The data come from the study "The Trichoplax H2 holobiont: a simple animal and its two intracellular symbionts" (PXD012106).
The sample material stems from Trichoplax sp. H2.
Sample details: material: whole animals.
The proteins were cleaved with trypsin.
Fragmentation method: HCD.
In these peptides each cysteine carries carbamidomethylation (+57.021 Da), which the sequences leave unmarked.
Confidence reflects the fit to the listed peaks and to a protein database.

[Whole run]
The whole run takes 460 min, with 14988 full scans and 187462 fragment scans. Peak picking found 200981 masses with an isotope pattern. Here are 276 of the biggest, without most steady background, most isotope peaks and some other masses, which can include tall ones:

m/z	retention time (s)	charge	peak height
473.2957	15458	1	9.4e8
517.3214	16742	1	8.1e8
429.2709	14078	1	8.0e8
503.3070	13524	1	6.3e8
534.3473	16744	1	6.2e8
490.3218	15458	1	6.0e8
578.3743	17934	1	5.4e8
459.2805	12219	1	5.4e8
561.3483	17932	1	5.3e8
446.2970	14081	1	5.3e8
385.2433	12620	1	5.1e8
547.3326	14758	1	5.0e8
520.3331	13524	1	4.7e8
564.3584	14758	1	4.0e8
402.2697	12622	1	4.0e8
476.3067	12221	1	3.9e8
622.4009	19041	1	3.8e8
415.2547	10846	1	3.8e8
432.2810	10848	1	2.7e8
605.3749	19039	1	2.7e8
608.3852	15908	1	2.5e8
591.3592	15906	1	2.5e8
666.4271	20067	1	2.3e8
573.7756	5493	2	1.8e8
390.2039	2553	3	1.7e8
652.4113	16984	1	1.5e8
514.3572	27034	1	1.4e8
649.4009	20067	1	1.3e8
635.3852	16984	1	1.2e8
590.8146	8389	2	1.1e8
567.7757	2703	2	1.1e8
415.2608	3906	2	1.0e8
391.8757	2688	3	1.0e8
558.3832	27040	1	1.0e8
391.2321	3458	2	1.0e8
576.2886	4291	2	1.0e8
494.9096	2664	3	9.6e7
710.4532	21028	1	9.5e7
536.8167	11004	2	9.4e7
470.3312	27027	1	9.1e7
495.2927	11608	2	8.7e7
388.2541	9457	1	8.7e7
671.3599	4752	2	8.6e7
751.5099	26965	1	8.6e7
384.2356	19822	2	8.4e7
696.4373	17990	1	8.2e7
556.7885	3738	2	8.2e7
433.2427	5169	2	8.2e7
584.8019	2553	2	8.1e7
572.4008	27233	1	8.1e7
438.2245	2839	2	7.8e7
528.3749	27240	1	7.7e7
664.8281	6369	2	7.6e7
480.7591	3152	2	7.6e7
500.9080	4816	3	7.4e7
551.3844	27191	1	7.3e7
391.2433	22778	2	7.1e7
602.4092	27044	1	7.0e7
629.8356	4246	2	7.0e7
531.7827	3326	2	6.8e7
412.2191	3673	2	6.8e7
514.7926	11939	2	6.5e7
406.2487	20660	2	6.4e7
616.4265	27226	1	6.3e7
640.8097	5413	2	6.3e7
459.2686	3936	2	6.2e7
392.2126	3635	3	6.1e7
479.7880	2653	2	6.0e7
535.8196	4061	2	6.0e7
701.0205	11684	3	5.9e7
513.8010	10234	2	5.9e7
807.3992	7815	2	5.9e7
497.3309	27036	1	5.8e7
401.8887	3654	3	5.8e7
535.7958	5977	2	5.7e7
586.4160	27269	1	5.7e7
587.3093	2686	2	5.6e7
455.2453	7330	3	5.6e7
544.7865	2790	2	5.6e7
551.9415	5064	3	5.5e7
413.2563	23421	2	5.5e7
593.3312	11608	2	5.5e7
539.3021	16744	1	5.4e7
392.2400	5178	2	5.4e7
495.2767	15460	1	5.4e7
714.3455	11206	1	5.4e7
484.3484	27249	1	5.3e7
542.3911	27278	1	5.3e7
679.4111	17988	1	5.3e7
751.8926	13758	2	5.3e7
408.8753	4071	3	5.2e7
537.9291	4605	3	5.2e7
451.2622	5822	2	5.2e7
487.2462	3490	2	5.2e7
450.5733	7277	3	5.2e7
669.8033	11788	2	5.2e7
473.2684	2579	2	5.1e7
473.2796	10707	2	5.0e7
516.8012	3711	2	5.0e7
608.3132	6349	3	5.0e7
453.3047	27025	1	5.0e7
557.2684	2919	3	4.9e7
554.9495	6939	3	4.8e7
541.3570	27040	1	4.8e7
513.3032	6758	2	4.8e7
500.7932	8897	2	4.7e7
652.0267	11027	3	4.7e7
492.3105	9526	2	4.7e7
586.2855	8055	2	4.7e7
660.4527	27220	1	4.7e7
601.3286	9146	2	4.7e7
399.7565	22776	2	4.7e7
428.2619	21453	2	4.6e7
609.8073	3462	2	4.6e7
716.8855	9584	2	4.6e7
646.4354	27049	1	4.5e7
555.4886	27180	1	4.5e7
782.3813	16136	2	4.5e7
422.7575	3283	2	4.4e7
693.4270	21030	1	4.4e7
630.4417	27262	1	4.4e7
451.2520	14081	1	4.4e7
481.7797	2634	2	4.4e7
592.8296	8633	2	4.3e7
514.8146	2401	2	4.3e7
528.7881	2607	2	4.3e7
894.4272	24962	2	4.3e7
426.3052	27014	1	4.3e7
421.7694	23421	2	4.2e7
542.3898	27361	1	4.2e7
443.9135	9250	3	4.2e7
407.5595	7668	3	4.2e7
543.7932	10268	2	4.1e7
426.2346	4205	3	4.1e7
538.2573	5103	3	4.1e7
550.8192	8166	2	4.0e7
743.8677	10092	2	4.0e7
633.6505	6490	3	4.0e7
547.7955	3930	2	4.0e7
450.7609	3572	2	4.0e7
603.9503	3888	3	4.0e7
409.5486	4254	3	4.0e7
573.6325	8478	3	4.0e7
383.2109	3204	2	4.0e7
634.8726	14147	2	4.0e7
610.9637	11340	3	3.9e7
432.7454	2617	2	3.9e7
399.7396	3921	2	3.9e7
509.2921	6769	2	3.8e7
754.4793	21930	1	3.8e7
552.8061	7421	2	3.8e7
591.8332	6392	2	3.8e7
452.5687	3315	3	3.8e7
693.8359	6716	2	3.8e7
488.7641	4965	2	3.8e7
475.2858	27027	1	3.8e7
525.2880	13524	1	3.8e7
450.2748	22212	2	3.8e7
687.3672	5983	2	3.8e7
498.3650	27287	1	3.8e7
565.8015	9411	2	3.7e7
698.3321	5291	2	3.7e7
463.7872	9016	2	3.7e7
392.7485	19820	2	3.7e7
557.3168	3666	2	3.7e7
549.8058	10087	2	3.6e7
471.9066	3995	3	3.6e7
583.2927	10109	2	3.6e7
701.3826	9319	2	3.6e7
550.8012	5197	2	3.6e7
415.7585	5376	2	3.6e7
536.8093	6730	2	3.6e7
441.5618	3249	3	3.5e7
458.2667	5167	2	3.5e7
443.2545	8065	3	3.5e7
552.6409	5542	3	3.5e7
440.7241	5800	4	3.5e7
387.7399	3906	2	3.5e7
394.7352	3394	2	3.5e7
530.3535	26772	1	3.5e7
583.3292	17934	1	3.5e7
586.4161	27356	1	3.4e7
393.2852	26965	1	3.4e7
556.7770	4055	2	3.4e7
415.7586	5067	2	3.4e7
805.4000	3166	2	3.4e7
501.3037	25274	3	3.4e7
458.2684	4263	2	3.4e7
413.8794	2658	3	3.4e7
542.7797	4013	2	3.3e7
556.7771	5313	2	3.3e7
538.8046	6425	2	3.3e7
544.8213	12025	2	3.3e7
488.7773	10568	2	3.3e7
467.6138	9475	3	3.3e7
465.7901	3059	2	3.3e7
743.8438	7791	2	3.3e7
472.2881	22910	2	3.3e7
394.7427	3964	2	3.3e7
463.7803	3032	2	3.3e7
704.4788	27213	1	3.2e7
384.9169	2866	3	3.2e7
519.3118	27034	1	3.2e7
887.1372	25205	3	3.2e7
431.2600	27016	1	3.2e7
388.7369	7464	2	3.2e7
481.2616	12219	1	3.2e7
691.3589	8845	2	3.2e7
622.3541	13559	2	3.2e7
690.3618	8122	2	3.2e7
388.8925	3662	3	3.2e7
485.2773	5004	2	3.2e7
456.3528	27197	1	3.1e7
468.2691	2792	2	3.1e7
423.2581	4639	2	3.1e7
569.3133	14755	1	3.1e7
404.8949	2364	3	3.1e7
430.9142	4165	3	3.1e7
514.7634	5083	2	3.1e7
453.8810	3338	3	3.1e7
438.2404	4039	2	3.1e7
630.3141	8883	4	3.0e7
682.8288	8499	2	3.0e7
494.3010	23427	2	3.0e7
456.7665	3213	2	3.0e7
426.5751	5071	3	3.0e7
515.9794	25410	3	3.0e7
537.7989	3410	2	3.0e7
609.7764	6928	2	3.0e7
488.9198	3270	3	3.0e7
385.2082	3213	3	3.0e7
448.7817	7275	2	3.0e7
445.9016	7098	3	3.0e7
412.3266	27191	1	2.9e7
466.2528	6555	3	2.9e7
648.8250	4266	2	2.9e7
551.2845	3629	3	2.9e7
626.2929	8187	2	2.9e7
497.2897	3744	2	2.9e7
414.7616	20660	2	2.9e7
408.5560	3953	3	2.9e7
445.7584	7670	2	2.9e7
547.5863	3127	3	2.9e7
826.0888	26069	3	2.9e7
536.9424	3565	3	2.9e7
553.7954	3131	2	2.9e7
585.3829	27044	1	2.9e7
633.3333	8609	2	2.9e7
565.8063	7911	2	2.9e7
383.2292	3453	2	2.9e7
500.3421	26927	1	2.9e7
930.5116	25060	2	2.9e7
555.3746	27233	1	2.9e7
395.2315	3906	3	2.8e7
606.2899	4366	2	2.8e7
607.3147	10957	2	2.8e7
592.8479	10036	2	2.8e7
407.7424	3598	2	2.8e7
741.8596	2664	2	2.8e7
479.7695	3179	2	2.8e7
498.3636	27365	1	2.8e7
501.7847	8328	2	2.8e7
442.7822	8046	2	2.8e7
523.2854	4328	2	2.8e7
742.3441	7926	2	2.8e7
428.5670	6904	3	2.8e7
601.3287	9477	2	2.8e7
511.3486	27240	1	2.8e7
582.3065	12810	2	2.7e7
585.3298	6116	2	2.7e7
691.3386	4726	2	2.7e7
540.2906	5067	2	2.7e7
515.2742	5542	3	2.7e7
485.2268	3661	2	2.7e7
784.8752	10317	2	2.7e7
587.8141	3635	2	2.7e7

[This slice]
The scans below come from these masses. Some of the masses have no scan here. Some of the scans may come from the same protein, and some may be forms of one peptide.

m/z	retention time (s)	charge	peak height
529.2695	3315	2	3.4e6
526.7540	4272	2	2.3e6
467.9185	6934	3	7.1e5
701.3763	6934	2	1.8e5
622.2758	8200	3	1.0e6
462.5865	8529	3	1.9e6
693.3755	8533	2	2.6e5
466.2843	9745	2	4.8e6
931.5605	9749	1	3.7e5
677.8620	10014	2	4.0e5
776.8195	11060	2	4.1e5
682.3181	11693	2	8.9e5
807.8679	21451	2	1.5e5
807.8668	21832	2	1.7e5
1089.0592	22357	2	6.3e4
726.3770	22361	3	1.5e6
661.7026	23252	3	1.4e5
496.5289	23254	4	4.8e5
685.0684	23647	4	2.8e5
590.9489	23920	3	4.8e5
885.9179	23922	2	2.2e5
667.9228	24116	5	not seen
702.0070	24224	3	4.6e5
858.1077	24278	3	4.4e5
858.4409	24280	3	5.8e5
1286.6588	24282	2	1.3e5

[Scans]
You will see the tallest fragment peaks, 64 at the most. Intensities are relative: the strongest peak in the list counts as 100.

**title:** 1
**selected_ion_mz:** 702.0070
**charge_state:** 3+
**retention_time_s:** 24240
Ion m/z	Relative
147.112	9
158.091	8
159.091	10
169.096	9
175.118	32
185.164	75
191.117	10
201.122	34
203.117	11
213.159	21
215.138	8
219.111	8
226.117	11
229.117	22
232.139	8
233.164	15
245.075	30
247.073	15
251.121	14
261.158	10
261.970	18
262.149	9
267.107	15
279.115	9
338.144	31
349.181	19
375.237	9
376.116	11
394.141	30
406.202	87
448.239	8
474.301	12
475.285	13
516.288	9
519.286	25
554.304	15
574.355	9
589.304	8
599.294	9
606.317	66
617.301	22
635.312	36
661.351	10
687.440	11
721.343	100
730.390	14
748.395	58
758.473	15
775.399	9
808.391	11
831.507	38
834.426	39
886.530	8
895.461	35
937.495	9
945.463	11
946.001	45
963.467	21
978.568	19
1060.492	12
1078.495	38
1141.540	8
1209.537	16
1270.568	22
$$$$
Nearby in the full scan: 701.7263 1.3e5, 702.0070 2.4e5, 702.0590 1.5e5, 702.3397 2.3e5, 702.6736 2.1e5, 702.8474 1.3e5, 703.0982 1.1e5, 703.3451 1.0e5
Putative peptide: unidentified

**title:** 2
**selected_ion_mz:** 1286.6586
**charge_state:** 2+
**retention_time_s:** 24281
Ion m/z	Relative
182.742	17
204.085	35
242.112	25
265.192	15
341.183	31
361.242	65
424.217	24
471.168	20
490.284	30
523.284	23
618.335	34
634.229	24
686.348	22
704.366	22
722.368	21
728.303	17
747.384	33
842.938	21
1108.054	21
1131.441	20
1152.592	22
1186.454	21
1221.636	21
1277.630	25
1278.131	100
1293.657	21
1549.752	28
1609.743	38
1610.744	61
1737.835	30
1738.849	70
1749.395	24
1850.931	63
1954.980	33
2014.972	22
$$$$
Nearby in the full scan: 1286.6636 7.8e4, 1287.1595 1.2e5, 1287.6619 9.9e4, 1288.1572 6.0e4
Putative peptide: GTTVSLYLKEEAQEYLEQETLK (fairly high)
Protein: Histidine kinase/HSP90-like ATPase domain-containing protein (TRIADDRAFT_64388, B3SC78, Trichoplax adhaerens)
Peaks accounted for: 1278.131 [parent-NH3++]; 361.242 [y3]; 1850.931 [y15]; 1610.744 [y13 isotope]; 1609.743 [y13]; 618.335 [y5]; 747.384 [y6]; 1954.980 [b17]; 341.183 [b4-H2O]; 1737.835 [y14]; 490.284 [y4]; 1549.752 [b14]; 1277.630 [parent-H2O++]; 242.112 [b3-H2O]; 704.366 [b7-H2O]; 1152.592 [y9]; 722.368 [b7]; 1221.636 [b11]

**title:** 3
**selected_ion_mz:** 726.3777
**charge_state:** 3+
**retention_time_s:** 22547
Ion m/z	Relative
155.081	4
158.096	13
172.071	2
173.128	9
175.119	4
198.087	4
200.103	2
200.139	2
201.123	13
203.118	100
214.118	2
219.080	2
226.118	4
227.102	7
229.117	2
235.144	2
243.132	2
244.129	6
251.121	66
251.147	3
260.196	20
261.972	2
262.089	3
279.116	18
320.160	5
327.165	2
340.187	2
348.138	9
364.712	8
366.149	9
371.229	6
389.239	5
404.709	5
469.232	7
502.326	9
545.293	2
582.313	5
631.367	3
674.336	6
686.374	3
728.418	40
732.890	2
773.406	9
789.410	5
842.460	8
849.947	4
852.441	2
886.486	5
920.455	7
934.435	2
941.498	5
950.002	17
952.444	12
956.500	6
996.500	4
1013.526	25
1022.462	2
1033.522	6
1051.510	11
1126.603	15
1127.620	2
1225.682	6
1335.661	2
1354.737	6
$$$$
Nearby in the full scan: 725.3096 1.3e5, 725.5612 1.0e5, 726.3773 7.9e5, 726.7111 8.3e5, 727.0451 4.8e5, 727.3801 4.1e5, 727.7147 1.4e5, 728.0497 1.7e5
Putative peptide: FMSLTDKEVLGNNPELEIK (high)
Protein: Histidine kinase/HSP90-like ATPase domain-containing protein (TRIADDRAFT_64388, B3SC78, Trichoplax adhaerens)
Peaks accounted for: 251.121 [a2]; 728.418 [y6]; 1013.526 [y9]; 260.196 [y2]; 279.116 [b2]; 950.002 [y17++]; 1126.603 [y10]; 201.123 [SL internal]; 952.444 [b8]; 1051.510 [b9]; 348.138 [b3-H2O]; 502.326 [y4]; 173.128 [SL-CO internal]; 366.149 [b3]; 364.712 [y6++]; 842.460 [y7]; 469.232 [PELE internal]; 227.102 [PE internal]; 1225.682 [y11]; 956.500 [y8]; 244.129 [DK internal]; 371.229 [y3-H2O]; 389.239 [y3]; 582.313 [PELEI internal]; 941.498 [y17-NH3++]; 996.500 [y9-NH3]; 849.947 [y15++]; 631.367 [y5]; 934.435 [b8-H2O]; 340.187 [PEL internal]; 243.132 [EL internal]; 229.117 [EV internal]; 172.071 [GN internal]; 1335.661 [b12]; 219.080 [MS internal]

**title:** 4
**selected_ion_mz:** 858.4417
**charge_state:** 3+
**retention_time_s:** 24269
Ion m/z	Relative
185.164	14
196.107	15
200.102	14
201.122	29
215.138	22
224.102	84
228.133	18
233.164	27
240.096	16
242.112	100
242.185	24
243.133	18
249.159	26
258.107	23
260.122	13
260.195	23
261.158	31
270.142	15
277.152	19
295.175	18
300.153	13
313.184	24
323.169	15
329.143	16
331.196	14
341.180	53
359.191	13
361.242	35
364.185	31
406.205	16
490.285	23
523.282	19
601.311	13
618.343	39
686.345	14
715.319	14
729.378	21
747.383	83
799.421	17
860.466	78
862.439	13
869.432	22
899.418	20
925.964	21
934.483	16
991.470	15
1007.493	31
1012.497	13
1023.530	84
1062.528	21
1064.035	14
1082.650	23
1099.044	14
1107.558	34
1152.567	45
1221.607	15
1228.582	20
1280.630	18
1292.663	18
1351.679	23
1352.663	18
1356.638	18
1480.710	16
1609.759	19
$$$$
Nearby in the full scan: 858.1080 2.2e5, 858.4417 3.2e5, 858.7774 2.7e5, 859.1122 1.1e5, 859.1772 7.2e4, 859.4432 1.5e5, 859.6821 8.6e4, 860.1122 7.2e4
Putative peptide: GTTVSLYLKEEAQEYLEQETLK isolated at M+1 (high)
Protein: Histidine kinase/HSP90-like ATPase domain-containing protein (TRIADDRAFT_64388, B3SC78, Trichoplax adhaerens)
Peaks accounted for: 242.112 [b3-H2O]; 1023.530 [y8]; 747.383 [y6]; 860.466 [y7]; 341.180 [b4-H2O]; 1152.567 [y9]; 618.343 [y5]; 361.242 [y3]; 1107.558 [y18++]; 364.185 [SLY internal]; 1007.493 [y16++]; 201.122 [TV internal]; 249.159 [LY-CO internal]; 242.185 [y2-H2O]; 260.195 [y2]; 258.107 [QE internal]; 1351.679 [y11]; 490.285 [y4]; 215.138 [TL internal]; 869.432 [y14++]; 925.964 [y15++]; 729.378 [y6-H2O]; 277.152 [LY internal]; 1609.759 [y13]; 243.133 [LE internal]; 1292.663 [b12]; 1280.630 [y10]; 240.096 [QE-H2O internal]; 329.143 [EAQ internal]; 1480.710 [y12]; 200.102 [AQ internal]; 1064.035 [y17++]; 1099.044 [y18-NH3++]; 331.196 [a4]; 260.122 [b3]; 601.311 [y5-NH3]; 359.191 [b4]

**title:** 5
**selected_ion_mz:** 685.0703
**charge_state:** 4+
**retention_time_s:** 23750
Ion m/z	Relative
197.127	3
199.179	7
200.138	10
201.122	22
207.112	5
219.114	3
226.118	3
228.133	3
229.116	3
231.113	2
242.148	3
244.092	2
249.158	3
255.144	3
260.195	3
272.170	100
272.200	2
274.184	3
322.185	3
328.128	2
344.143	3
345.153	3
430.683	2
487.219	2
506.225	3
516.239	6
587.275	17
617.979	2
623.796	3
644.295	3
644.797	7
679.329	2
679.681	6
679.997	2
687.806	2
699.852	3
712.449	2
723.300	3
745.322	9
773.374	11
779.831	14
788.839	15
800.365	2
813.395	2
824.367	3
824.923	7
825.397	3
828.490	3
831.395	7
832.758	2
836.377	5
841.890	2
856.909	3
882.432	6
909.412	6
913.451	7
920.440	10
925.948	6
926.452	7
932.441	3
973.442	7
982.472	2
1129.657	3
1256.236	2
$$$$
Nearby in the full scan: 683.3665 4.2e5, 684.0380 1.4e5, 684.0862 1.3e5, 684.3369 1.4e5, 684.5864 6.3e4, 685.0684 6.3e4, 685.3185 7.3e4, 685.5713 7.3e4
Putative peptide: HNDDIQHIWQSDSIQFSVAEDPR (high)
Protein: Histidine kinase/HSP90-like ATPase domain-containing protein (TRIADDRAFT_64388, B3SC78, Trichoplax adhaerens)
Peaks accounted for: 272.170 [y2]; 201.122 [SI internal]; 587.275 [y5]; 788.839 [b13++]; 779.831 [b13-H2O++]; 773.374 [y7]; 920.440 [y8]; 745.322 [b12++]; 973.442 [b8]; 909.412 [b15++]; 516.239 [y4]; 836.377 [b14-H2O++]; 242.148 [IQ internal]; 723.300 [b6]; 255.144 [y2-NH3]; 229.116 [DI internal]; 644.295 [b10++]; 344.143 [DDI internal]; 687.806 [b11++]; 430.683 [b7++]

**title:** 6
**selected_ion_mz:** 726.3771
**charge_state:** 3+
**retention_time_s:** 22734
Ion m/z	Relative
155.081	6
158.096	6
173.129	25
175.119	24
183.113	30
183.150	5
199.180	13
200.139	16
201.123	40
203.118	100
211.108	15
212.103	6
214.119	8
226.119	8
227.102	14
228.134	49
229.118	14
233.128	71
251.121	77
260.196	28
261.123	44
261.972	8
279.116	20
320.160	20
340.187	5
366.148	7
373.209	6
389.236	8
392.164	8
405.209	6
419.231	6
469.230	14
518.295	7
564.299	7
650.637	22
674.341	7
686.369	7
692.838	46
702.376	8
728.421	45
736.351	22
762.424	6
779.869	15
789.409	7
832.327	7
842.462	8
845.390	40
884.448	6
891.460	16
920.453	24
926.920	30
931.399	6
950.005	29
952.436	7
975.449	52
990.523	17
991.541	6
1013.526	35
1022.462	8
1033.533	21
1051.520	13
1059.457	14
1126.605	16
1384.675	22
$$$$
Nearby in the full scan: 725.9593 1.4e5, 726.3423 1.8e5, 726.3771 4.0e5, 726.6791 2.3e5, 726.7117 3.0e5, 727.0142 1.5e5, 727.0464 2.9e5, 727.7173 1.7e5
The same precursor as scan 3, but 3 min later. Recurring here: scan 3's b9, y2, y3, y6, y7, y9, y10 and y17++.
Putative peptide: FMSLTDKEVLGNNPELEIK (high)
Protein: Histidine kinase/HSP90-like ATPase domain-containing protein (TRIADDRAFT_64388, B3SC78, Trichoplax adhaerens)
Peaks accounted for: 251.121 [a2]; 728.421 [y6]; 1013.526 [y9]; 950.005 [y17++]; 260.196 [y2]; 279.116 [b2]; 1126.605 [y10]; 469.230 [PELE internal]; 1051.520 [b9]; 389.236 [y3]; 842.462 [y7]; 952.436 [b8]; 366.148 [b3]; 340.187 [PEL internal]
Further peaks fit a co-eluting peptide: INPYMSSPCHVEMILTER, 3+, precursor 726.35. Ions: 175.119 [y1]; 228.134 [b2]; 405.209 [y3]; 518.295 [y4]; 891.460 [y7]; 990.523 [y8]; 1384.675 [y11]

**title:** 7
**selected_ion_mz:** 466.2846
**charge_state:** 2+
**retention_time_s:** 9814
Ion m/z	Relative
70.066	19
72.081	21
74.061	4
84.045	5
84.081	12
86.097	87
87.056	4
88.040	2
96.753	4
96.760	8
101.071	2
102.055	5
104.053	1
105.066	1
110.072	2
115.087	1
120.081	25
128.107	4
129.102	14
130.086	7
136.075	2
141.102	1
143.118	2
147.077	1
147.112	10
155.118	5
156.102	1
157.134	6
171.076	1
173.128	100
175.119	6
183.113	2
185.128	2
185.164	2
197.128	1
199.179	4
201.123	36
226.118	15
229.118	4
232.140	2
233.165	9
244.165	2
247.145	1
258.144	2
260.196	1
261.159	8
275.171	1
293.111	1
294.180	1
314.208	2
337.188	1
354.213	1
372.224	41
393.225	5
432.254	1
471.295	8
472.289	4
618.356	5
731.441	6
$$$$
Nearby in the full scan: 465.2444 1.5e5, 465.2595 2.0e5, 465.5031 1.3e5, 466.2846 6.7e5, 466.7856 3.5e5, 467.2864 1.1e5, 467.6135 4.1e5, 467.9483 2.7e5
Putative peptide: SILFVPQK (high)
Protein: Histidine kinase/HSP90-like ATPase domain-containing protein (TRIADDRAFT_64388, B3SC78, Trichoplax adhaerens)
Peaks accounted for: 173.128 [a2]; 86.097 [imm L/I]; 372.224 [y3]; 201.123 [b2]; 120.081 [imm F]; 72.081 [imm V]; 70.066 [imm P]; 226.118 [PQ internal]; 129.102 [y1-H2O]; 84.081 [imm K-NH3]; 147.112 [y1]; 233.165 [LF-CO internal]; 261.159 [LF internal]; 471.295 [y4]; 130.086 [y1-NH3]; 731.441 [y6]; 618.356 [y5]; 84.045 [imm Q-NH3]; 101.071 [imm Q]; 183.113 [b2-H2O]; 314.208 [b3]; 258.144 [y2-NH3]; 275.171 [y2]; 197.128 [VP internal]; 354.213 [y3-H2O]; 247.145 [FV internal]

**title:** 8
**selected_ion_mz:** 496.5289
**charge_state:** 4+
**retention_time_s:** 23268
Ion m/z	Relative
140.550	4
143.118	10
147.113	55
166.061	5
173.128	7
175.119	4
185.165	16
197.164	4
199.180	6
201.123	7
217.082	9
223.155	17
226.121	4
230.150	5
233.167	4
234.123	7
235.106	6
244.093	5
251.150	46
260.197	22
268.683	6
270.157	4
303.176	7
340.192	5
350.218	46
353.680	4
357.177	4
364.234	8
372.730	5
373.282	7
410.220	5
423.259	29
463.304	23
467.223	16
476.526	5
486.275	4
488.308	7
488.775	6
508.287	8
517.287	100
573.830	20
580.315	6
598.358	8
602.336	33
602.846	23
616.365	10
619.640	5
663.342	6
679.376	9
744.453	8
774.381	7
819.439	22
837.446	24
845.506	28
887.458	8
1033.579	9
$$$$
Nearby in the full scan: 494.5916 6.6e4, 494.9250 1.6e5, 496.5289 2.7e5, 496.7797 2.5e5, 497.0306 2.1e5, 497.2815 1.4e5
Putative peptide: VLHITDTGIGMTKQDLIK (high)
Protein: Histidine kinase/HSP90-like ATPase domain-containing protein (TRIADDRAFT_64388, B3SC78, Trichoplax adhaerens)
Peaks accounted for: 517.287 [y9++]; 147.113 [y1]; 251.150 [LH internal]; 350.218 [b3]; 602.336 [y11++]; 423.259 [y7++]; 845.506 [y7]; 837.446 [b8]; 463.304 [b4]; 260.197 [y2]; 819.439 [b8-H2O]; 573.830 [y10++]; 223.155 [LH-CO internal]; 185.165 [a2]; 467.223 [HITD internal]; 616.365 [y5]; 1033.579 [y9]; 217.082 [TD internal]; 679.376 [b6]; 508.287 [y9-H2O++]; 364.234 [LHI internal]; 598.358 [y5-H2O]; 744.453 [y6]; 373.282 [y3]; 488.308 [y4]; 488.775 [y8++]; 230.150 [TK internal]; 340.192 [b6++]; 244.093 [QD internal]; 372.730 [y6++]; 410.220 [b8-H2O++]; 357.177 [QDL internal]

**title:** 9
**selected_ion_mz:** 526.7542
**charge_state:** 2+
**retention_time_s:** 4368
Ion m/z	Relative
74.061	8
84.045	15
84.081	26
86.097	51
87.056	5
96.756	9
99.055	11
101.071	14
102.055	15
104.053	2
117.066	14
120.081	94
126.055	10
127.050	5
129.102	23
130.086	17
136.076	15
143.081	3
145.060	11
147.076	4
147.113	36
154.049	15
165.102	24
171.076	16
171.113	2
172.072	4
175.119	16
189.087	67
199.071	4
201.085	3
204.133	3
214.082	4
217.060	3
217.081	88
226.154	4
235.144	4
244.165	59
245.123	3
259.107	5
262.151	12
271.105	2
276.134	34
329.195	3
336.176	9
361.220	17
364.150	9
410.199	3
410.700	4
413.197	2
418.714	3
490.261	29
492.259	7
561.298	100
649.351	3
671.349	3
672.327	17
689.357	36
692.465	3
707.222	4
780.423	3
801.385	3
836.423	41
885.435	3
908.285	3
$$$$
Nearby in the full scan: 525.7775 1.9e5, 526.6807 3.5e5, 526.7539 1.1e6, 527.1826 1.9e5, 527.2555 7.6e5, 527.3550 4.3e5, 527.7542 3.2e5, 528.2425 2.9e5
Putative peptide: SEFQAEVSR (high)
Protein: Histidine kinase/HSP90-like ATPase domain-containing protein (TRIADDRAFT_64388, B3SC78, Trichoplax adhaerens)
Peaks accounted for: 561.298 [y5]; 120.081 [imm F]; 217.081 [b2]; 189.087 [a2]; 836.423 [y7]; 689.357 [y6]; 276.134 [FQ internal]; 490.261 [y4]; 361.220 [y3]; 672.327 [y6-NH3]; 175.119 [y1]; 84.045 [imm E-H2O]; 102.055 [imm E]; 101.071 [imm Q]; 262.151 [y2]; 364.150 [b3]; 336.176 [y6-H2O++]; 199.071 [b2-H2O]; 671.349 [y6-H2O]; 410.199 [y7-NH3++]; 245.123 [y2-NH3]; 418.714 [y7++]; 201.085 [AE internal]

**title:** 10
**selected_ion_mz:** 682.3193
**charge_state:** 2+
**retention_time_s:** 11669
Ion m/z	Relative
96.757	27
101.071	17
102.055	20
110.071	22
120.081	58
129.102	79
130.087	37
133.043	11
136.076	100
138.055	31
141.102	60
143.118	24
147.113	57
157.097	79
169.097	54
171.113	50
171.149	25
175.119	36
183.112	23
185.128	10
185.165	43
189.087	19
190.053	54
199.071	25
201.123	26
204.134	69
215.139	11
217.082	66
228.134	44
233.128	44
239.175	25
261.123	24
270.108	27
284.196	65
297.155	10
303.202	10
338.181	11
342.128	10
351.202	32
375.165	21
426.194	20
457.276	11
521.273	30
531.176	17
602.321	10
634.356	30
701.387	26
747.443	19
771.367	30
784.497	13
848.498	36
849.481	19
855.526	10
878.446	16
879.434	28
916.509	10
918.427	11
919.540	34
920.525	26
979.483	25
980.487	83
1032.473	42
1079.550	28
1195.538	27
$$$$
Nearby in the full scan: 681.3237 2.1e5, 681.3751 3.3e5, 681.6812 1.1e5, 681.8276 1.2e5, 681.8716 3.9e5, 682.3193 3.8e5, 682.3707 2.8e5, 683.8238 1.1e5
Putative peptide: APYNFYQEFGK (high)
Protein: Histidine kinase/HSP90-like ATPase domain-containing protein (TRIADDRAFT_64388, B3SC78, Trichoplax adhaerens)
Peaks accounted for: 136.076 [imm Y]; 129.102 [y1-H2O]; 204.134 [y2]; 141.102 [a2]; 120.081 [imm F]; 147.113 [y1]; 169.097 [b2]; 1032.473 [y8]; 130.087 [y1-NH3]; 351.202 [y3]; 771.367 [y6]; 1195.538 [y9]; 375.165 [PYN internal]; 102.055 [imm E]; 101.071 [imm Q]; 918.427 [y7]
Further peaks fit a co-eluting peptide: VGASEATLLNM[Oxidation]LK, 2+, precursor 681.87. Ions: 157.097 [b2]; 228.134 [b3]; 521.273 [y4]; 634.356 [y5]; 747.443 [y6]

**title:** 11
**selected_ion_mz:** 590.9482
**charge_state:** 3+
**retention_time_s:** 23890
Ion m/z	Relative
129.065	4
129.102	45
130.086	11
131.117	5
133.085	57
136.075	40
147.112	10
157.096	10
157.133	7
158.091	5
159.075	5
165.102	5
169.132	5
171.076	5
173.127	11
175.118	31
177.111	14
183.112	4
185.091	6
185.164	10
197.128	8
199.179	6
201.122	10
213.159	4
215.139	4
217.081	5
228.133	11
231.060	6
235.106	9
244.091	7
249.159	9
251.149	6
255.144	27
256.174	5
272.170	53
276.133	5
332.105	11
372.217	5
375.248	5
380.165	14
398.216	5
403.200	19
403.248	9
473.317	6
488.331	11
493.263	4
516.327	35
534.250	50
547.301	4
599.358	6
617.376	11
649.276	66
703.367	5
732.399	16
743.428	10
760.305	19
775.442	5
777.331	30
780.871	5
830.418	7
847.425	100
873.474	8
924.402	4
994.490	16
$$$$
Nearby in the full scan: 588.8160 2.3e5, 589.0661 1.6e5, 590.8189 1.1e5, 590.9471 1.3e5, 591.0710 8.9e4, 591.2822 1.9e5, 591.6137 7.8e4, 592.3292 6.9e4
Putative peptide: RVFITDDFQDMMPR (high)
Protein: Histidine kinase/HSP90-like ATPase domain-containing protein (TRIADDRAFT_64388, B3SC78, Trichoplax adhaerens)
Peaks accounted for: 847.425 [b7]; 649.276 [y5]; 272.170 [y2]; 534.250 [y4]; 516.327 [b4]; 175.118 [y1]; 777.331 [y6]; 255.144 [y2-NH3]; 760.305 [y6-NH3]; 732.399 [b6]; 994.490 [b8]; 380.165 [y6-H2O++]; 617.376 [b5]; 332.105 [TDD internal]; 488.331 [a4]; 197.128 [IT-H2O internal]; 244.091 [QD internal]; 599.358 [b5-H2O]; 231.060 [DD internal]; 276.133 [FQ internal]; 217.081 [TD internal]; 256.174 [b2]; 158.091 [y1-NH3]; 375.248 [a3]; 924.402 [y7]; 215.139 [IT internal]

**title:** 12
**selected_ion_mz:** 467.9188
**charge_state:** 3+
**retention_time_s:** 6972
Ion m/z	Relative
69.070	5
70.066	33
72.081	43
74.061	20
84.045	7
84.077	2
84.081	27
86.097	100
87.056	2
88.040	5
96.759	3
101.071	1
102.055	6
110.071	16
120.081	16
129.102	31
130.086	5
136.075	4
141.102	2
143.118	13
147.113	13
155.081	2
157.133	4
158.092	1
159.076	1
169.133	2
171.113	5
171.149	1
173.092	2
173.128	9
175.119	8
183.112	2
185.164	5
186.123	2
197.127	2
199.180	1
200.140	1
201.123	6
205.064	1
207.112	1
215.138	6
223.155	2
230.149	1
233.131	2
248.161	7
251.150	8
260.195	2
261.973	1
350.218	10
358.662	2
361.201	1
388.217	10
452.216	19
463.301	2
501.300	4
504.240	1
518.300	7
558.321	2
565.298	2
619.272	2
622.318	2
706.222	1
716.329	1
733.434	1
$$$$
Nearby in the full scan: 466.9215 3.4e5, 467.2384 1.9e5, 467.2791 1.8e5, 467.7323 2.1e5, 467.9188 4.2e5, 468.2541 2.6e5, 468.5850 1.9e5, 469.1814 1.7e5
Against scan 8, the neutral mass is about 581.35 Da lighter. Recurring here: scan 8's b3, b4 and y1. Moved by the same mass: that scan's y9 to 452.216 (y4 here).
Putative peptide: VLHITDTGIGM[Oxidation]TK (high)
Protein: Histidine kinase/HSP90-like ATPase domain-containing protein (TRIADDRAFT_64388, B3SC78, Trichoplax adhaerens)
Peaks accounted for: 86.097 [imm L/I]; 72.081 [imm V]; 129.102 [y1-H2O]; 84.081 [imm K-NH3]; 74.061 [y1++]; 452.216 [y4]; 110.071 [imm H]; 147.113 [y1]; 143.118 [GI-CO internal]; 350.218 [b3]; 388.217 [y4-CH4SO]; 251.150 [LH internal]; 248.161 [y2]; 215.138 [IT internal]; 130.086 [y1-NH3]; 185.164 [a2]; 88.040 [imm D]; 171.113 [GI internal]; 501.300 [y5-CH4SO]; 223.155 [LH-CO internal]; 622.318 [y6]; 197.127 [IT-H2O internal]; 558.321 [y6-CH4SO]; 565.298 [y5]; 463.301 [b4]; 205.064 [GM[Oxidation] internal]; 230.149 [y2-H2O]; 159.076 [TG internal]

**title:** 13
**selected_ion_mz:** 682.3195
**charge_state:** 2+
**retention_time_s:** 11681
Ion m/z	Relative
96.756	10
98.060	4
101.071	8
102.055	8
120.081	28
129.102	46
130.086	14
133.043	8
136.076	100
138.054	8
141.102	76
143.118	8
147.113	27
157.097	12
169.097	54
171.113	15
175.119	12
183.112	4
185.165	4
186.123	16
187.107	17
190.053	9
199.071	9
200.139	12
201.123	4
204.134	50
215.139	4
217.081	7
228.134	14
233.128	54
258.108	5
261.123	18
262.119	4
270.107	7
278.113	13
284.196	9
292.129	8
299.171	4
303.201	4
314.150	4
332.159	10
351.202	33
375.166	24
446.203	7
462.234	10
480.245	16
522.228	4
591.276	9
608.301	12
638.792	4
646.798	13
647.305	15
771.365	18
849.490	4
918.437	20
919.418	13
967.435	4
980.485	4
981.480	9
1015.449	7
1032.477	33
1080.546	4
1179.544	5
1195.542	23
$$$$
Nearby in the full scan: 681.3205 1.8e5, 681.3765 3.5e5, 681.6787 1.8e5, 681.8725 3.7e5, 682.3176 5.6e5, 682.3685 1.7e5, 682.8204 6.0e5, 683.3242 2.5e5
The same precursor as scan 10 and at about the same time. Recurring here: scan 10's b2, y1, y2, y3, y6, y7, y8 and y9.
Putative peptide: APYNFYQEFGK (high)
Protein: Histidine kinase/HSP90-like ATPase domain-containing protein (TRIADDRAFT_64388, B3SC78, Trichoplax adhaerens)
Peaks accounted for: 136.076 [imm Y]; 141.102 [a2]; 233.128 [PY-CO internal]; 169.097 [b2]; 204.134 [y2]; 129.102 [y1-H2O]; 351.202 [y3]; 1032.477 [y8]; 120.081 [imm F]; 147.113 [y1]; 375.166 [PYN internal]; 1195.542 [y9]; 918.437 [y7]; 261.123 [PY internal]; 771.365 [y6]; 187.107 [y2-NH3]; 186.123 [y2-H2O]; 480.245 [y4]; 647.305 [y10++ isotope]; 130.086 [y1-NH3]; 278.113 [YN internal]; 646.798 [y10++]; 608.301 [y5]; 462.234 [y4-H2O]; 332.159 [b3]; 591.276 [y5-NH3]; 101.071 [imm Q]; 292.129 [YQ internal]; 102.055 [imm E]; 1015.449 [y8-NH3]; 446.203 [b4]; 258.108 [QE internal]; 314.150 [b3-H2O]; 262.119 [NF internal]

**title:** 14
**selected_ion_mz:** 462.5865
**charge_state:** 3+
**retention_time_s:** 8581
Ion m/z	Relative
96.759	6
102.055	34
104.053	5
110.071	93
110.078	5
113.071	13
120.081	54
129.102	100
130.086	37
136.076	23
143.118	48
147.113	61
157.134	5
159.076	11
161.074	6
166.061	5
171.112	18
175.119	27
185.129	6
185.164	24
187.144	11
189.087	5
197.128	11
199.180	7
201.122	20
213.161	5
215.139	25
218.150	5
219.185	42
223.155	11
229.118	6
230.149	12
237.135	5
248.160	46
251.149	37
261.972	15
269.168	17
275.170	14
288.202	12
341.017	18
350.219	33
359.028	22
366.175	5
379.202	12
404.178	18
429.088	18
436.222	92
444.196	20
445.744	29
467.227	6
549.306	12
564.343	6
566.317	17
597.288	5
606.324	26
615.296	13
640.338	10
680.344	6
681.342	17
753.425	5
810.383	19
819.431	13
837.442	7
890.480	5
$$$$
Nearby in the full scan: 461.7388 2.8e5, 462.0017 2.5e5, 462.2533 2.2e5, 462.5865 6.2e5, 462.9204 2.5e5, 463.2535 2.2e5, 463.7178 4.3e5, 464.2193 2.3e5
Relative to scan 12, this peptide measures about 16.00 Da lighter. Recurring here: scan 12's b3, y1 and y2. Shifted by that mass: that scan's y4 to 436.222, y5 to 549.306, y6 to 606.324.
Putative peptide: VLHITDTGIGMTK (high)
Protein: Histidine kinase/HSP90-like ATPase domain-containing protein (TRIADDRAFT_64388, B3SC78, Trichoplax adhaerens)
Peaks accounted for: 129.102 [y1-H2O]; 110.071 [imm H]; 436.222 [y4]; 147.113 [y1]; 248.160 [y2]; 130.086 [y1-NH3]; 350.219 [b3]; 606.324 [y6]; 185.164 [a2]; 819.431 [b8-H2O]; 379.202 [y3]; 230.149 [y2-H2O]; 549.306 [y5]; 837.442 [b8]; 467.227 [HITD internal]; 564.343 [b5]; 104.053 [imm M]; 213.161 [b2]

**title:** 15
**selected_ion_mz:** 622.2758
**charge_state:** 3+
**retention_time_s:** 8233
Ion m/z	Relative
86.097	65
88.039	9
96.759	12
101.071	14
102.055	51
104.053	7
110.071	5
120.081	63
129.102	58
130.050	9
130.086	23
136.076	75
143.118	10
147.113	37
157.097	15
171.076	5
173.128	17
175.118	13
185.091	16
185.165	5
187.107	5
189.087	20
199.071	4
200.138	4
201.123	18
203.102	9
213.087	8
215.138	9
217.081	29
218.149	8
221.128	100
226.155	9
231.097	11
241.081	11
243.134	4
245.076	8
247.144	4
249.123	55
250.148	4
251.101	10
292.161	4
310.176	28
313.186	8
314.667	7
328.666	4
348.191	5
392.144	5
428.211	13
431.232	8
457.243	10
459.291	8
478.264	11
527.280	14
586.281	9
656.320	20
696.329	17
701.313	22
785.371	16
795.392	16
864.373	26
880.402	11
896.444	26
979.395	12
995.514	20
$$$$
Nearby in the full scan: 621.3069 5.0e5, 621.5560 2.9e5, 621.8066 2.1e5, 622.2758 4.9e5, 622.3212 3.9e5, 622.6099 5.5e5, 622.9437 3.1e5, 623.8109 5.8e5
Putative peptide: SPKDVEETDYDEFYK (high)
Protein: Histidine kinase/HSP90-like ATPase domain-containing protein (TRIADDRAFT_64388, B3SC78, Trichoplax adhaerens)
Peaks accounted for: 136.076 [imm Y]; 120.081 [imm F]; 129.102 [y1-H2O]; 102.055 [imm E]; 147.113 [y1]; 310.176 [y2]; 864.373 [y6]; 130.086 [y1-NH3]; 701.313 [y5]; 656.320 [b6]; 185.091 [b2]; 785.371 [b7]; 157.097 [b3++]; 527.280 [b5]; 428.211 [b4]; 979.395 [y7]; 457.243 [y3]; 586.281 [y4]; 88.039 [imm D]; 313.186 [b3]; 392.144 [DEF internal]; 328.666 [b6++]
Further peaks fit a co-eluting peptide: TFVTVSNNSFK, 2+, precursor 622.32. Ions: 249.123 [b2]; 348.191 [b3]; 696.329 [y6]; 795.392 [y7]; 896.444 [y8]; 995.514 [y9]

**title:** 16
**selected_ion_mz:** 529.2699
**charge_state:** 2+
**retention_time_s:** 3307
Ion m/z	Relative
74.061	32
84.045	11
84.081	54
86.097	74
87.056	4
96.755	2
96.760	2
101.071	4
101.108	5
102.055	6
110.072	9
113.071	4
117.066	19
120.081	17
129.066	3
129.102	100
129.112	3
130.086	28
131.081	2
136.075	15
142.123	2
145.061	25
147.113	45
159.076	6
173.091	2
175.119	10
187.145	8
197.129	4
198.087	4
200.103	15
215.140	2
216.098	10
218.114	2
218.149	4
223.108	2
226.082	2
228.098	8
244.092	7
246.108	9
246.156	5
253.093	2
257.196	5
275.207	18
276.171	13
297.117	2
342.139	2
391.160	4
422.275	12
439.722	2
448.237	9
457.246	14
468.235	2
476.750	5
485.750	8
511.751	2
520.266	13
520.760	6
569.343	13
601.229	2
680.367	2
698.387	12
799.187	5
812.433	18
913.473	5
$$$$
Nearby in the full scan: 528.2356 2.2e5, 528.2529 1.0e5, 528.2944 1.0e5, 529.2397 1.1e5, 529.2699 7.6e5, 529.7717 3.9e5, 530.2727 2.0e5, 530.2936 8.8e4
Putative peptide: SGTNEFFKK (high)
Protein: Histidine kinase/HSP90-like ATPase domain-containing protein (TRIADDRAFT_64388, B3SC78, Trichoplax adhaerens)
Peaks accounted for: 129.102 [y1-H2O]; 84.081 [imm K-NH3]; 147.113 [y1]; 74.061 [imm T]; 130.086 [y1-NH3]; 145.061 [b2]; 117.066 [a2]; 812.433 [y6]; 275.207 [y2]; 120.081 [imm F]; 457.246 [y7++]; 569.343 [y4]; 520.266 [parent-H2O++]; 422.275 [y3]; 698.387 [y5]; 84.045 [imm E-H2O]; 246.108 [b3]; 448.237 [y7-H2O++]; 228.098 [b3-H2O]; 485.750 [y8++]; 520.760 [parent-NH3++]; 102.055 [imm E]; 257.196 [y2-H2O]; 913.473 [y7]; 101.108 [imm K]; 476.750 [y8-H2O++]; 391.160 [NEF internal]; 87.056 [imm N]; 218.114 [a3]; 680.367 [y5-H2O]; 342.139 [b4-H2O]

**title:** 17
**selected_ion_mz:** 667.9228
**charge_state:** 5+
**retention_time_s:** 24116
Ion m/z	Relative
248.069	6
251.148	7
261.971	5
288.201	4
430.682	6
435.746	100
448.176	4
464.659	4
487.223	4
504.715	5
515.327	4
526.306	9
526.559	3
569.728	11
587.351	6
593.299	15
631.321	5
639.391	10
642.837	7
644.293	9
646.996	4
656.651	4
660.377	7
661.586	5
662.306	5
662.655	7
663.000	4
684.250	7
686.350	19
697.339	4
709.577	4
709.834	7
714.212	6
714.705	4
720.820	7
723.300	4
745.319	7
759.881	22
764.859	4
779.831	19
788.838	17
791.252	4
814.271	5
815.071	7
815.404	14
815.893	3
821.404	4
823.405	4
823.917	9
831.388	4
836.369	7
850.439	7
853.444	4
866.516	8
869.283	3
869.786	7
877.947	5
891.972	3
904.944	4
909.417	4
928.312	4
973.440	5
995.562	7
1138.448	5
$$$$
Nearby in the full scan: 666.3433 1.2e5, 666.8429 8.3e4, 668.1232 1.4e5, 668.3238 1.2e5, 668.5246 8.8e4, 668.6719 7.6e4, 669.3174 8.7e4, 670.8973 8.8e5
Against scan 5, the neutral mass is about 598.33 Da heavier. Recurring here: that scan's b6, b7++, b8, b10++, b12++, b13++ and b15++.
Putative peptide: HNDDIQHIWQSDSIQFSVAEDPRGNTLGR (fairly high)
Protein: Histidine kinase/HSP90-like ATPase domain-containing protein (TRIADDRAFT_64388, B3SC78, Trichoplax adhaerens)
Peaks accounted for: 435.746 [y8++]; 759.881 [y14++]; 779.831 [b13-H2O++]; 686.350 [y13++]; 788.838 [b13++]; 593.299 [y11++]; 815.404 [y15-NH3++]; 644.293 [b10++]; 823.917 [y15++]; 642.837 [y12++]; 251.148 [HI internal]; 745.319 [b12++]; 836.369 [b14-H2O++]; 430.682 [b7++]; 973.440 [b8]; 909.417 [b15++]; 723.300 [b6]; 487.223 [b8++]
Further peaks fit a co-eluting peptide: GHM[Oxidation]NNNPNLENLLTHIR, 3+, precursor 668.33. Ions: 288.201 [y2]; 526.306 [y4]; 639.391 [y5]; 684.250 [b6]; 866.516 [y7]; 995.562 [y8]

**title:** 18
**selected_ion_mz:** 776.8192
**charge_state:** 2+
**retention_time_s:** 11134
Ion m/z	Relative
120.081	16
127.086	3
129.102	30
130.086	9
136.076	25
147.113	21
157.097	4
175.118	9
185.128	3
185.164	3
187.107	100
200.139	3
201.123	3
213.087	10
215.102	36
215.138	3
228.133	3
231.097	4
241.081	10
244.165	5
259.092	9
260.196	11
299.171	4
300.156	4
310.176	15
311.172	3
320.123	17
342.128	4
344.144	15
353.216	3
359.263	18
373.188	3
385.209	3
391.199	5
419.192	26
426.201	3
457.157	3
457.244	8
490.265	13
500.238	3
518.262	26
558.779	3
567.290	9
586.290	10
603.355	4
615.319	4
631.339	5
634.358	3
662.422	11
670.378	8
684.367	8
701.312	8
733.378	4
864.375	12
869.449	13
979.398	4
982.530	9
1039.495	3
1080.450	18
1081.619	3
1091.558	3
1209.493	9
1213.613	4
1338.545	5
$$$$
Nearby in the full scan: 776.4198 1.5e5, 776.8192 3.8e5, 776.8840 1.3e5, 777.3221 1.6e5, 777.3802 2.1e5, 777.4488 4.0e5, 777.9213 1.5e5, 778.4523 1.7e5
Against scan 15, this peptide measures about 312.18 Da lighter. Recurring here: that scan's y1, y2, y3, y4, y5, y6 and y7. Moved by the same mass: scan 15's b5 to 215.102 (b2 here), b6 to 344.144 (b3 here).
Putative peptide: DVEETDYDEFYK (high)
Protein: Histidine kinase/HSP90-like ATPase domain-containing protein (TRIADDRAFT_64388, B3SC78, Trichoplax adhaerens)
Peaks accounted for: 187.107 [a2]; 215.102 [b2]; 129.102 [y1-H2O]; 136.076 [imm Y]; 147.113 [y1]; 1080.450 [y8]; 120.081 [imm F]; 310.176 [y2]; 344.144 [b3]; 864.375 [y6]; 586.290 [y4]; 213.087 [ET-H2O internal]; 241.081 [EE-H2O internal]; 259.092 [EE internal]; 1209.493 [y9]; 130.086 [y1-NH3]; 701.312 [y5]; 457.244 [y3]; 1338.545 [y10]; 979.398 [y7]; 231.097 [ET internal]

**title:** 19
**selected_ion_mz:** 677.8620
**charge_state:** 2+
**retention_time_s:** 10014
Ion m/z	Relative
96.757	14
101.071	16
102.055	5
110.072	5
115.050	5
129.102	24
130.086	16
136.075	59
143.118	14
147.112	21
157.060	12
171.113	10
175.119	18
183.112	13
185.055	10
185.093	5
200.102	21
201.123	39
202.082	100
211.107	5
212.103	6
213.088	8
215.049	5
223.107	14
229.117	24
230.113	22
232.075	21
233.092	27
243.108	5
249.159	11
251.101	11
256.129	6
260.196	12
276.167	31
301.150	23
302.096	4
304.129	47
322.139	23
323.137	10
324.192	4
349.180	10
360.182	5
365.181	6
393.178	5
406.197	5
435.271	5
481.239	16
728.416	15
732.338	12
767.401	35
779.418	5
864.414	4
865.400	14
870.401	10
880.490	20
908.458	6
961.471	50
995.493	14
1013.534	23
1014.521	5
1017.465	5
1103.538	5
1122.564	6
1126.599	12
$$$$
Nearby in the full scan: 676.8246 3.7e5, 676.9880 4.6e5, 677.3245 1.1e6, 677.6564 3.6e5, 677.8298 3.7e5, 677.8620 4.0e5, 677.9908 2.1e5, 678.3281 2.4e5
Against scan 6, the neutral mass is about 822.40 Da lighter. The peaks in common include that scan's y2, y6 and y10. Shifted by that mass: scan 6's b9 to 229.117 (b2 here).
Putative peptide: EVLGNNPELEIK (fairly high)
Protein: Histidine kinase/HSP90-like ATPase domain-containing protein (TRIADDRAFT_64388, B3SC78, Trichoplax adhaerens)
Peaks accounted for: 201.123 [a2]; 229.117 [b2]; 129.102 [y1-H2O]; 147.112 [y1]; 130.086 [y1-NH3]; 728.416 [y6]; 1126.599 [y10]; 260.196 [y2]; 211.107 [b2-H2O]; 102.055 [a1]; 324.192 [b3-H2O]

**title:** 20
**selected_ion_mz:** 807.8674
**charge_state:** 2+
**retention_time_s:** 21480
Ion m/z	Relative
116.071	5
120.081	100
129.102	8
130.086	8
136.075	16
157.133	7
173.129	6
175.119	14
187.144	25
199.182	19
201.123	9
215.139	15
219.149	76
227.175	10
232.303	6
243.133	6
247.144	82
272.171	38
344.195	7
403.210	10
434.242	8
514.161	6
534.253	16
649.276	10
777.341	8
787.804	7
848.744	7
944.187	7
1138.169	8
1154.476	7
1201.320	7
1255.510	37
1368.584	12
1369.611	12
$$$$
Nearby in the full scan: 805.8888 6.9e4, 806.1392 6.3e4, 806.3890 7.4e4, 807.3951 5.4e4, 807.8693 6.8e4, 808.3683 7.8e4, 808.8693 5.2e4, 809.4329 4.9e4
Against scan 11, this peptide measures about 156.10 Da lighter. Shared peaks include that scan's y1, y2, y4, y5 and y6.
Putative peptide: VFITDDFQDMMPR (high)
Protein: Histidine kinase/HSP90-like ATPase domain-containing protein (TRIADDRAFT_64388, B3SC78, Trichoplax adhaerens)
Peaks accounted for: 120.081 [imm F]; 247.144 [b2]; 219.149 [a2]; 272.171 [y2]; 1255.510 [y10]; 187.144 [IT-CO internal]; 534.253 [y4]; 215.139 [IT internal]; 175.119 [y1]; 1368.584 [y11]; 649.276 [y5]; 403.210 [y3]; 777.341 [y6]; 1154.476 [y9]

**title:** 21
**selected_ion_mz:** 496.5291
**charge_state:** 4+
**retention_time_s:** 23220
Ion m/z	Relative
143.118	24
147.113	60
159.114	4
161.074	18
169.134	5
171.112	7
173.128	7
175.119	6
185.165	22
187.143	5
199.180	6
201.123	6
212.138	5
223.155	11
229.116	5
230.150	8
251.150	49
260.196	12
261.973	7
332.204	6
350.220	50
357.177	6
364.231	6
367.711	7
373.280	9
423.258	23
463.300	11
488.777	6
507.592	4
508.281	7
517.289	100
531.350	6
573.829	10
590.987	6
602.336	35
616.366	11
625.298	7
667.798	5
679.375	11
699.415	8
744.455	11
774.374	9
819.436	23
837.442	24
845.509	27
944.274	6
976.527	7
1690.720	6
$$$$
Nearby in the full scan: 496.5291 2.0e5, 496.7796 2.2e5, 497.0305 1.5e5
Same precursor as scan 8. The peaks in common include that scan's y5, y6, y7, y7++, y8++, y9++, y10++ and y11++.
Putative peptide: VLHITDTGIGMTKQDLIK (high)
Protein: Histidine kinase/HSP90-like ATPase domain-containing protein (TRIADDRAFT_64388, B3SC78, Trichoplax adhaerens)
Peaks accounted for: 517.289 [y9++]; 147.113 [y1]; 350.220 [b3]; 251.150 [LH internal]; 602.336 [y11++]; 845.509 [y7]; 143.118 [GI-CO internal]; 837.442 [b8]; 423.258 [y7++]; 819.436 [b8-H2O]; 185.165 [a2]; 260.196 [y2]; 223.155 [LH-CO internal]; 744.455 [y6]; 463.300 [b4]; 616.366 [y5]; 679.375 [b6]; 573.829 [y10++]; 373.280 [y3]; 230.150 [TK internal]; 171.112 [GI internal]; 508.281 [y9-H2O++]; 201.123 [DL-CO internal]; 357.177 [QDL internal]; 488.777 [y8++]; 590.987 [y16+++]; 364.231 [LHI internal]; 332.204 [b3-H2O]; 187.143 [y3++]; 212.138 [TK-H2O internal]; 229.116 [DL internal]

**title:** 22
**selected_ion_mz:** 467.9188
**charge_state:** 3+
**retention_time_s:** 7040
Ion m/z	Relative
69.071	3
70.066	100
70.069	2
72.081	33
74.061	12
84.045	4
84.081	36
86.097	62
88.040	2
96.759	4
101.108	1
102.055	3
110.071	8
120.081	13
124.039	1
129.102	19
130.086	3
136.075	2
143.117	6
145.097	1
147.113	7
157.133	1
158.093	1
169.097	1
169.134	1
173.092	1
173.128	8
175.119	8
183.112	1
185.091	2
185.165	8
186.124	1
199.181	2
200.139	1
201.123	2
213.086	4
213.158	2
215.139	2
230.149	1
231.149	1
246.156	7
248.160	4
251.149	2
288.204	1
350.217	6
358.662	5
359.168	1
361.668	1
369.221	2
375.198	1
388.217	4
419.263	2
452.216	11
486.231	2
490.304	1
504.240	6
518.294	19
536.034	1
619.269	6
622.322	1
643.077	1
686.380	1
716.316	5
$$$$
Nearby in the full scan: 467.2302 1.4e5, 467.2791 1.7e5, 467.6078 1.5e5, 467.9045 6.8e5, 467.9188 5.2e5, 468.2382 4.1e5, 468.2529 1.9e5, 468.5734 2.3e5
Same precursor as scan 12. Recurring here: that scan's b3, y1, y1++, y2, y4 and y6.
Putative peptide: VLHITDTGIGM[Oxidation]TK (high)
Protein: Histidine kinase/HSP90-like ATPase domain-containing protein (TRIADDRAFT_64388, B3SC78, Trichoplax adhaerens)
Peaks accounted for: 86.097 [imm L/I]; 84.081 [imm K-NH3]; 72.081 [imm V]; 129.102 [y1-H2O]; 74.061 [y1++]; 452.216 [y4]; 185.165 [a2]; 110.071 [imm H]; 147.113 [y1]; 350.217 [b3]; 388.217 [y4-CH4SO]; 248.160 [y2]; 130.086 [y1-NH3]; 213.158 [b2]; 88.040 [imm D]; 622.322 [y6]; 101.108 [imm K]; 230.149 [y2-H2O]
Further peaks fit a co-eluting peptide: KIEFPAPDEEAR, 3+, precursor 467.90. Ions: 175.119 [y1]; 246.156 [y2]; 375.198 [y3]; 504.240 [y4]; 518.294 [b4]; 619.269 [y5]; 716.316 [y6]

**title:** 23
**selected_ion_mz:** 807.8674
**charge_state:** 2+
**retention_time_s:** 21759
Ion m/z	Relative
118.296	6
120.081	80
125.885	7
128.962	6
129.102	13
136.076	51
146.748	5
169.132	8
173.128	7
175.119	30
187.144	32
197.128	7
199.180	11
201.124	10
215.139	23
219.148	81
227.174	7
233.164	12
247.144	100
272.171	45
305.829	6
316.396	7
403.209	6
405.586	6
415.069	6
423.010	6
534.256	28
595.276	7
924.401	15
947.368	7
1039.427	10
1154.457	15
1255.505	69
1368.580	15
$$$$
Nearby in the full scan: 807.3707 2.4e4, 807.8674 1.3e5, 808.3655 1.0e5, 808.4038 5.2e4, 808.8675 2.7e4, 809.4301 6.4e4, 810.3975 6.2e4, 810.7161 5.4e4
The same precursor as scan 20, but 5 min later. Recurring here: that scan's b2, y1, y2, y3, y4, y9, y10 and y11.
Putative peptide: VFITDDFQDMMPR (high)
Protein: Histidine kinase/HSP90-like ATPase domain-containing protein (TRIADDRAFT_64388, B3SC78, Trichoplax adhaerens)
Peaks accounted for: 247.144 [b2]; 219.148 [a2]; 120.081 [imm F]; 1255.505 [y10]; 272.171 [y2]; 187.144 [IT-CO internal]; 175.119 [y1]; 534.256 [y4]; 215.139 [IT internal]; 1368.580 [y11]; 924.401 [y7]; 1154.457 [y9]; 1039.427 [y8]; 197.128 [IT-H2O internal]; 403.209 [y3]

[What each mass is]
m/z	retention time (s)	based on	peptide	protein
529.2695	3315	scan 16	SGTNEFFKK	Histidine kinase/HSP90-like ATPase domain-containing protein (B3SC78)
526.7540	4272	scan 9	SEFQAEVSR	Histidine kinase/HSP90-like ATPase domain-containing protein (B3SC78)
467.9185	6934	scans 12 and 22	VLHITDTGIGM[Oxidation]TK	Histidine kinase/HSP90-like ATPase domain-containing protein (B3SC78)
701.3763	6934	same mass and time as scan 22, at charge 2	VLHITDTGIGM[Oxidation]TK	Histidine kinase/HSP90-like ATPase domain-containing protein (B3SC78)
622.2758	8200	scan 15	SPKDVEETDYDEFYK	Histidine kinase/HSP90-like ATPase domain-containing protein (B3SC78)
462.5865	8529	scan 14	VLHITDTGIGMTK	Histidine kinase/HSP90-like ATPase domain-containing protein (B3SC78)
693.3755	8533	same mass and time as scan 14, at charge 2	VLHITDTGIGMTK	Histidine kinase/HSP90-like ATPase domain-containing protein (B3SC78)
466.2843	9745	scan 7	SILFVPQK	Histidine kinase/HSP90-like ATPase domain-containing protein (B3SC78)
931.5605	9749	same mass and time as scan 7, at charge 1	SILFVPQK	Histidine kinase/HSP90-like ATPase domain-containing protein (B3SC78)
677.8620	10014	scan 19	EVLGNNPELEIK	Histidine kinase/HSP90-like ATPase domain-containing protein (B3SC78)
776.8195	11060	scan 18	DVEETDYDEFYK	Histidine kinase/HSP90-like ATPase domain-containing protein (B3SC78)
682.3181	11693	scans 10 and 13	APYNFYQEFGK	Histidine kinase/HSP90-like ATPase domain-containing protein (B3SC78)
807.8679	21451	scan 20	VFITDDFQDMMPR	Histidine kinase/HSP90-like ATPase domain-containing protein (B3SC78)
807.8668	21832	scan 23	VFITDDFQDMMPR	Histidine kinase/HSP90-like ATPase domain-containing protein (B3SC78)
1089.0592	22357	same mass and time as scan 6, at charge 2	FMSLTDKEVLGNNPELEIK	Histidine kinase/HSP90-like ATPase domain-containing protein (B3SC78)
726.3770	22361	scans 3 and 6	FMSLTDKEVLGNNPELEIK	Histidine kinase/HSP90-like ATPase domain-containing protein (B3SC78)
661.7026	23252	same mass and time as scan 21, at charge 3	VLHITDTGIGMTKQDLIK	Histidine kinase/HSP90-like ATPase domain-containing protein (B3SC78)
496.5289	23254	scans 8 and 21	VLHITDTGIGMTKQDLIK	Histidine kinase/HSP90-like ATPase domain-containing protein (B3SC78)
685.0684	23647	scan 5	HNDDIQHIWQSDSIQFSVAEDPR	Histidine kinase/HSP90-like ATPase domain-containing protein (B3SC78)
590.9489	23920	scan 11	RVFITDDFQDMMPR	Histidine kinase/HSP90-like ATPase domain-containing protein (B3SC78)
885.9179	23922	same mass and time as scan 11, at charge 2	RVFITDDFQDMMPR	Histidine kinase/HSP90-like ATPase domain-containing protein (B3SC78)
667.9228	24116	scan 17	HNDDIQHIWQSDSIQFSVAEDPRGNTLGR	Histidine kinase/HSP90-like ATPase domain-containing protein (B3SC78)
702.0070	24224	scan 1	unlabelled	-
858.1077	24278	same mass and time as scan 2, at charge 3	GTTVSLYLKEEAQEYLEQETLK	Histidine kinase/HSP90-like ATPase domain-containing protein (B3SC78)
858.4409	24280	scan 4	GTTVSLYLKEEAQEYLEQETLK isolated at M+1	Histidine kinase/HSP90-like ATPase domain-containing protein (B3SC78)
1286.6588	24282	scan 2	GTTVSLYLKEEAQEYLEQETLK	Histidine kinase/HSP90-like ATPase domain-containing protein (B3SC78)

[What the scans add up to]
- Scans 2, 3, 4, 5, 6, 7, 8, 9, 10, 11, 12, 13, 14, 15, 16, 17, 18, 19, 20, 21, 22 and 23: 15 peptides of Histidine kinase/HSP90-like ATPase domain-containing protein (TRIADDRAFT_64388, B3SC78, Trichoplax adhaerens). These scans cover residues 60-68, 101-119, 128-145, 153-161, 199-249, 337-351, 376-394 and 405-418 of its 669 residues.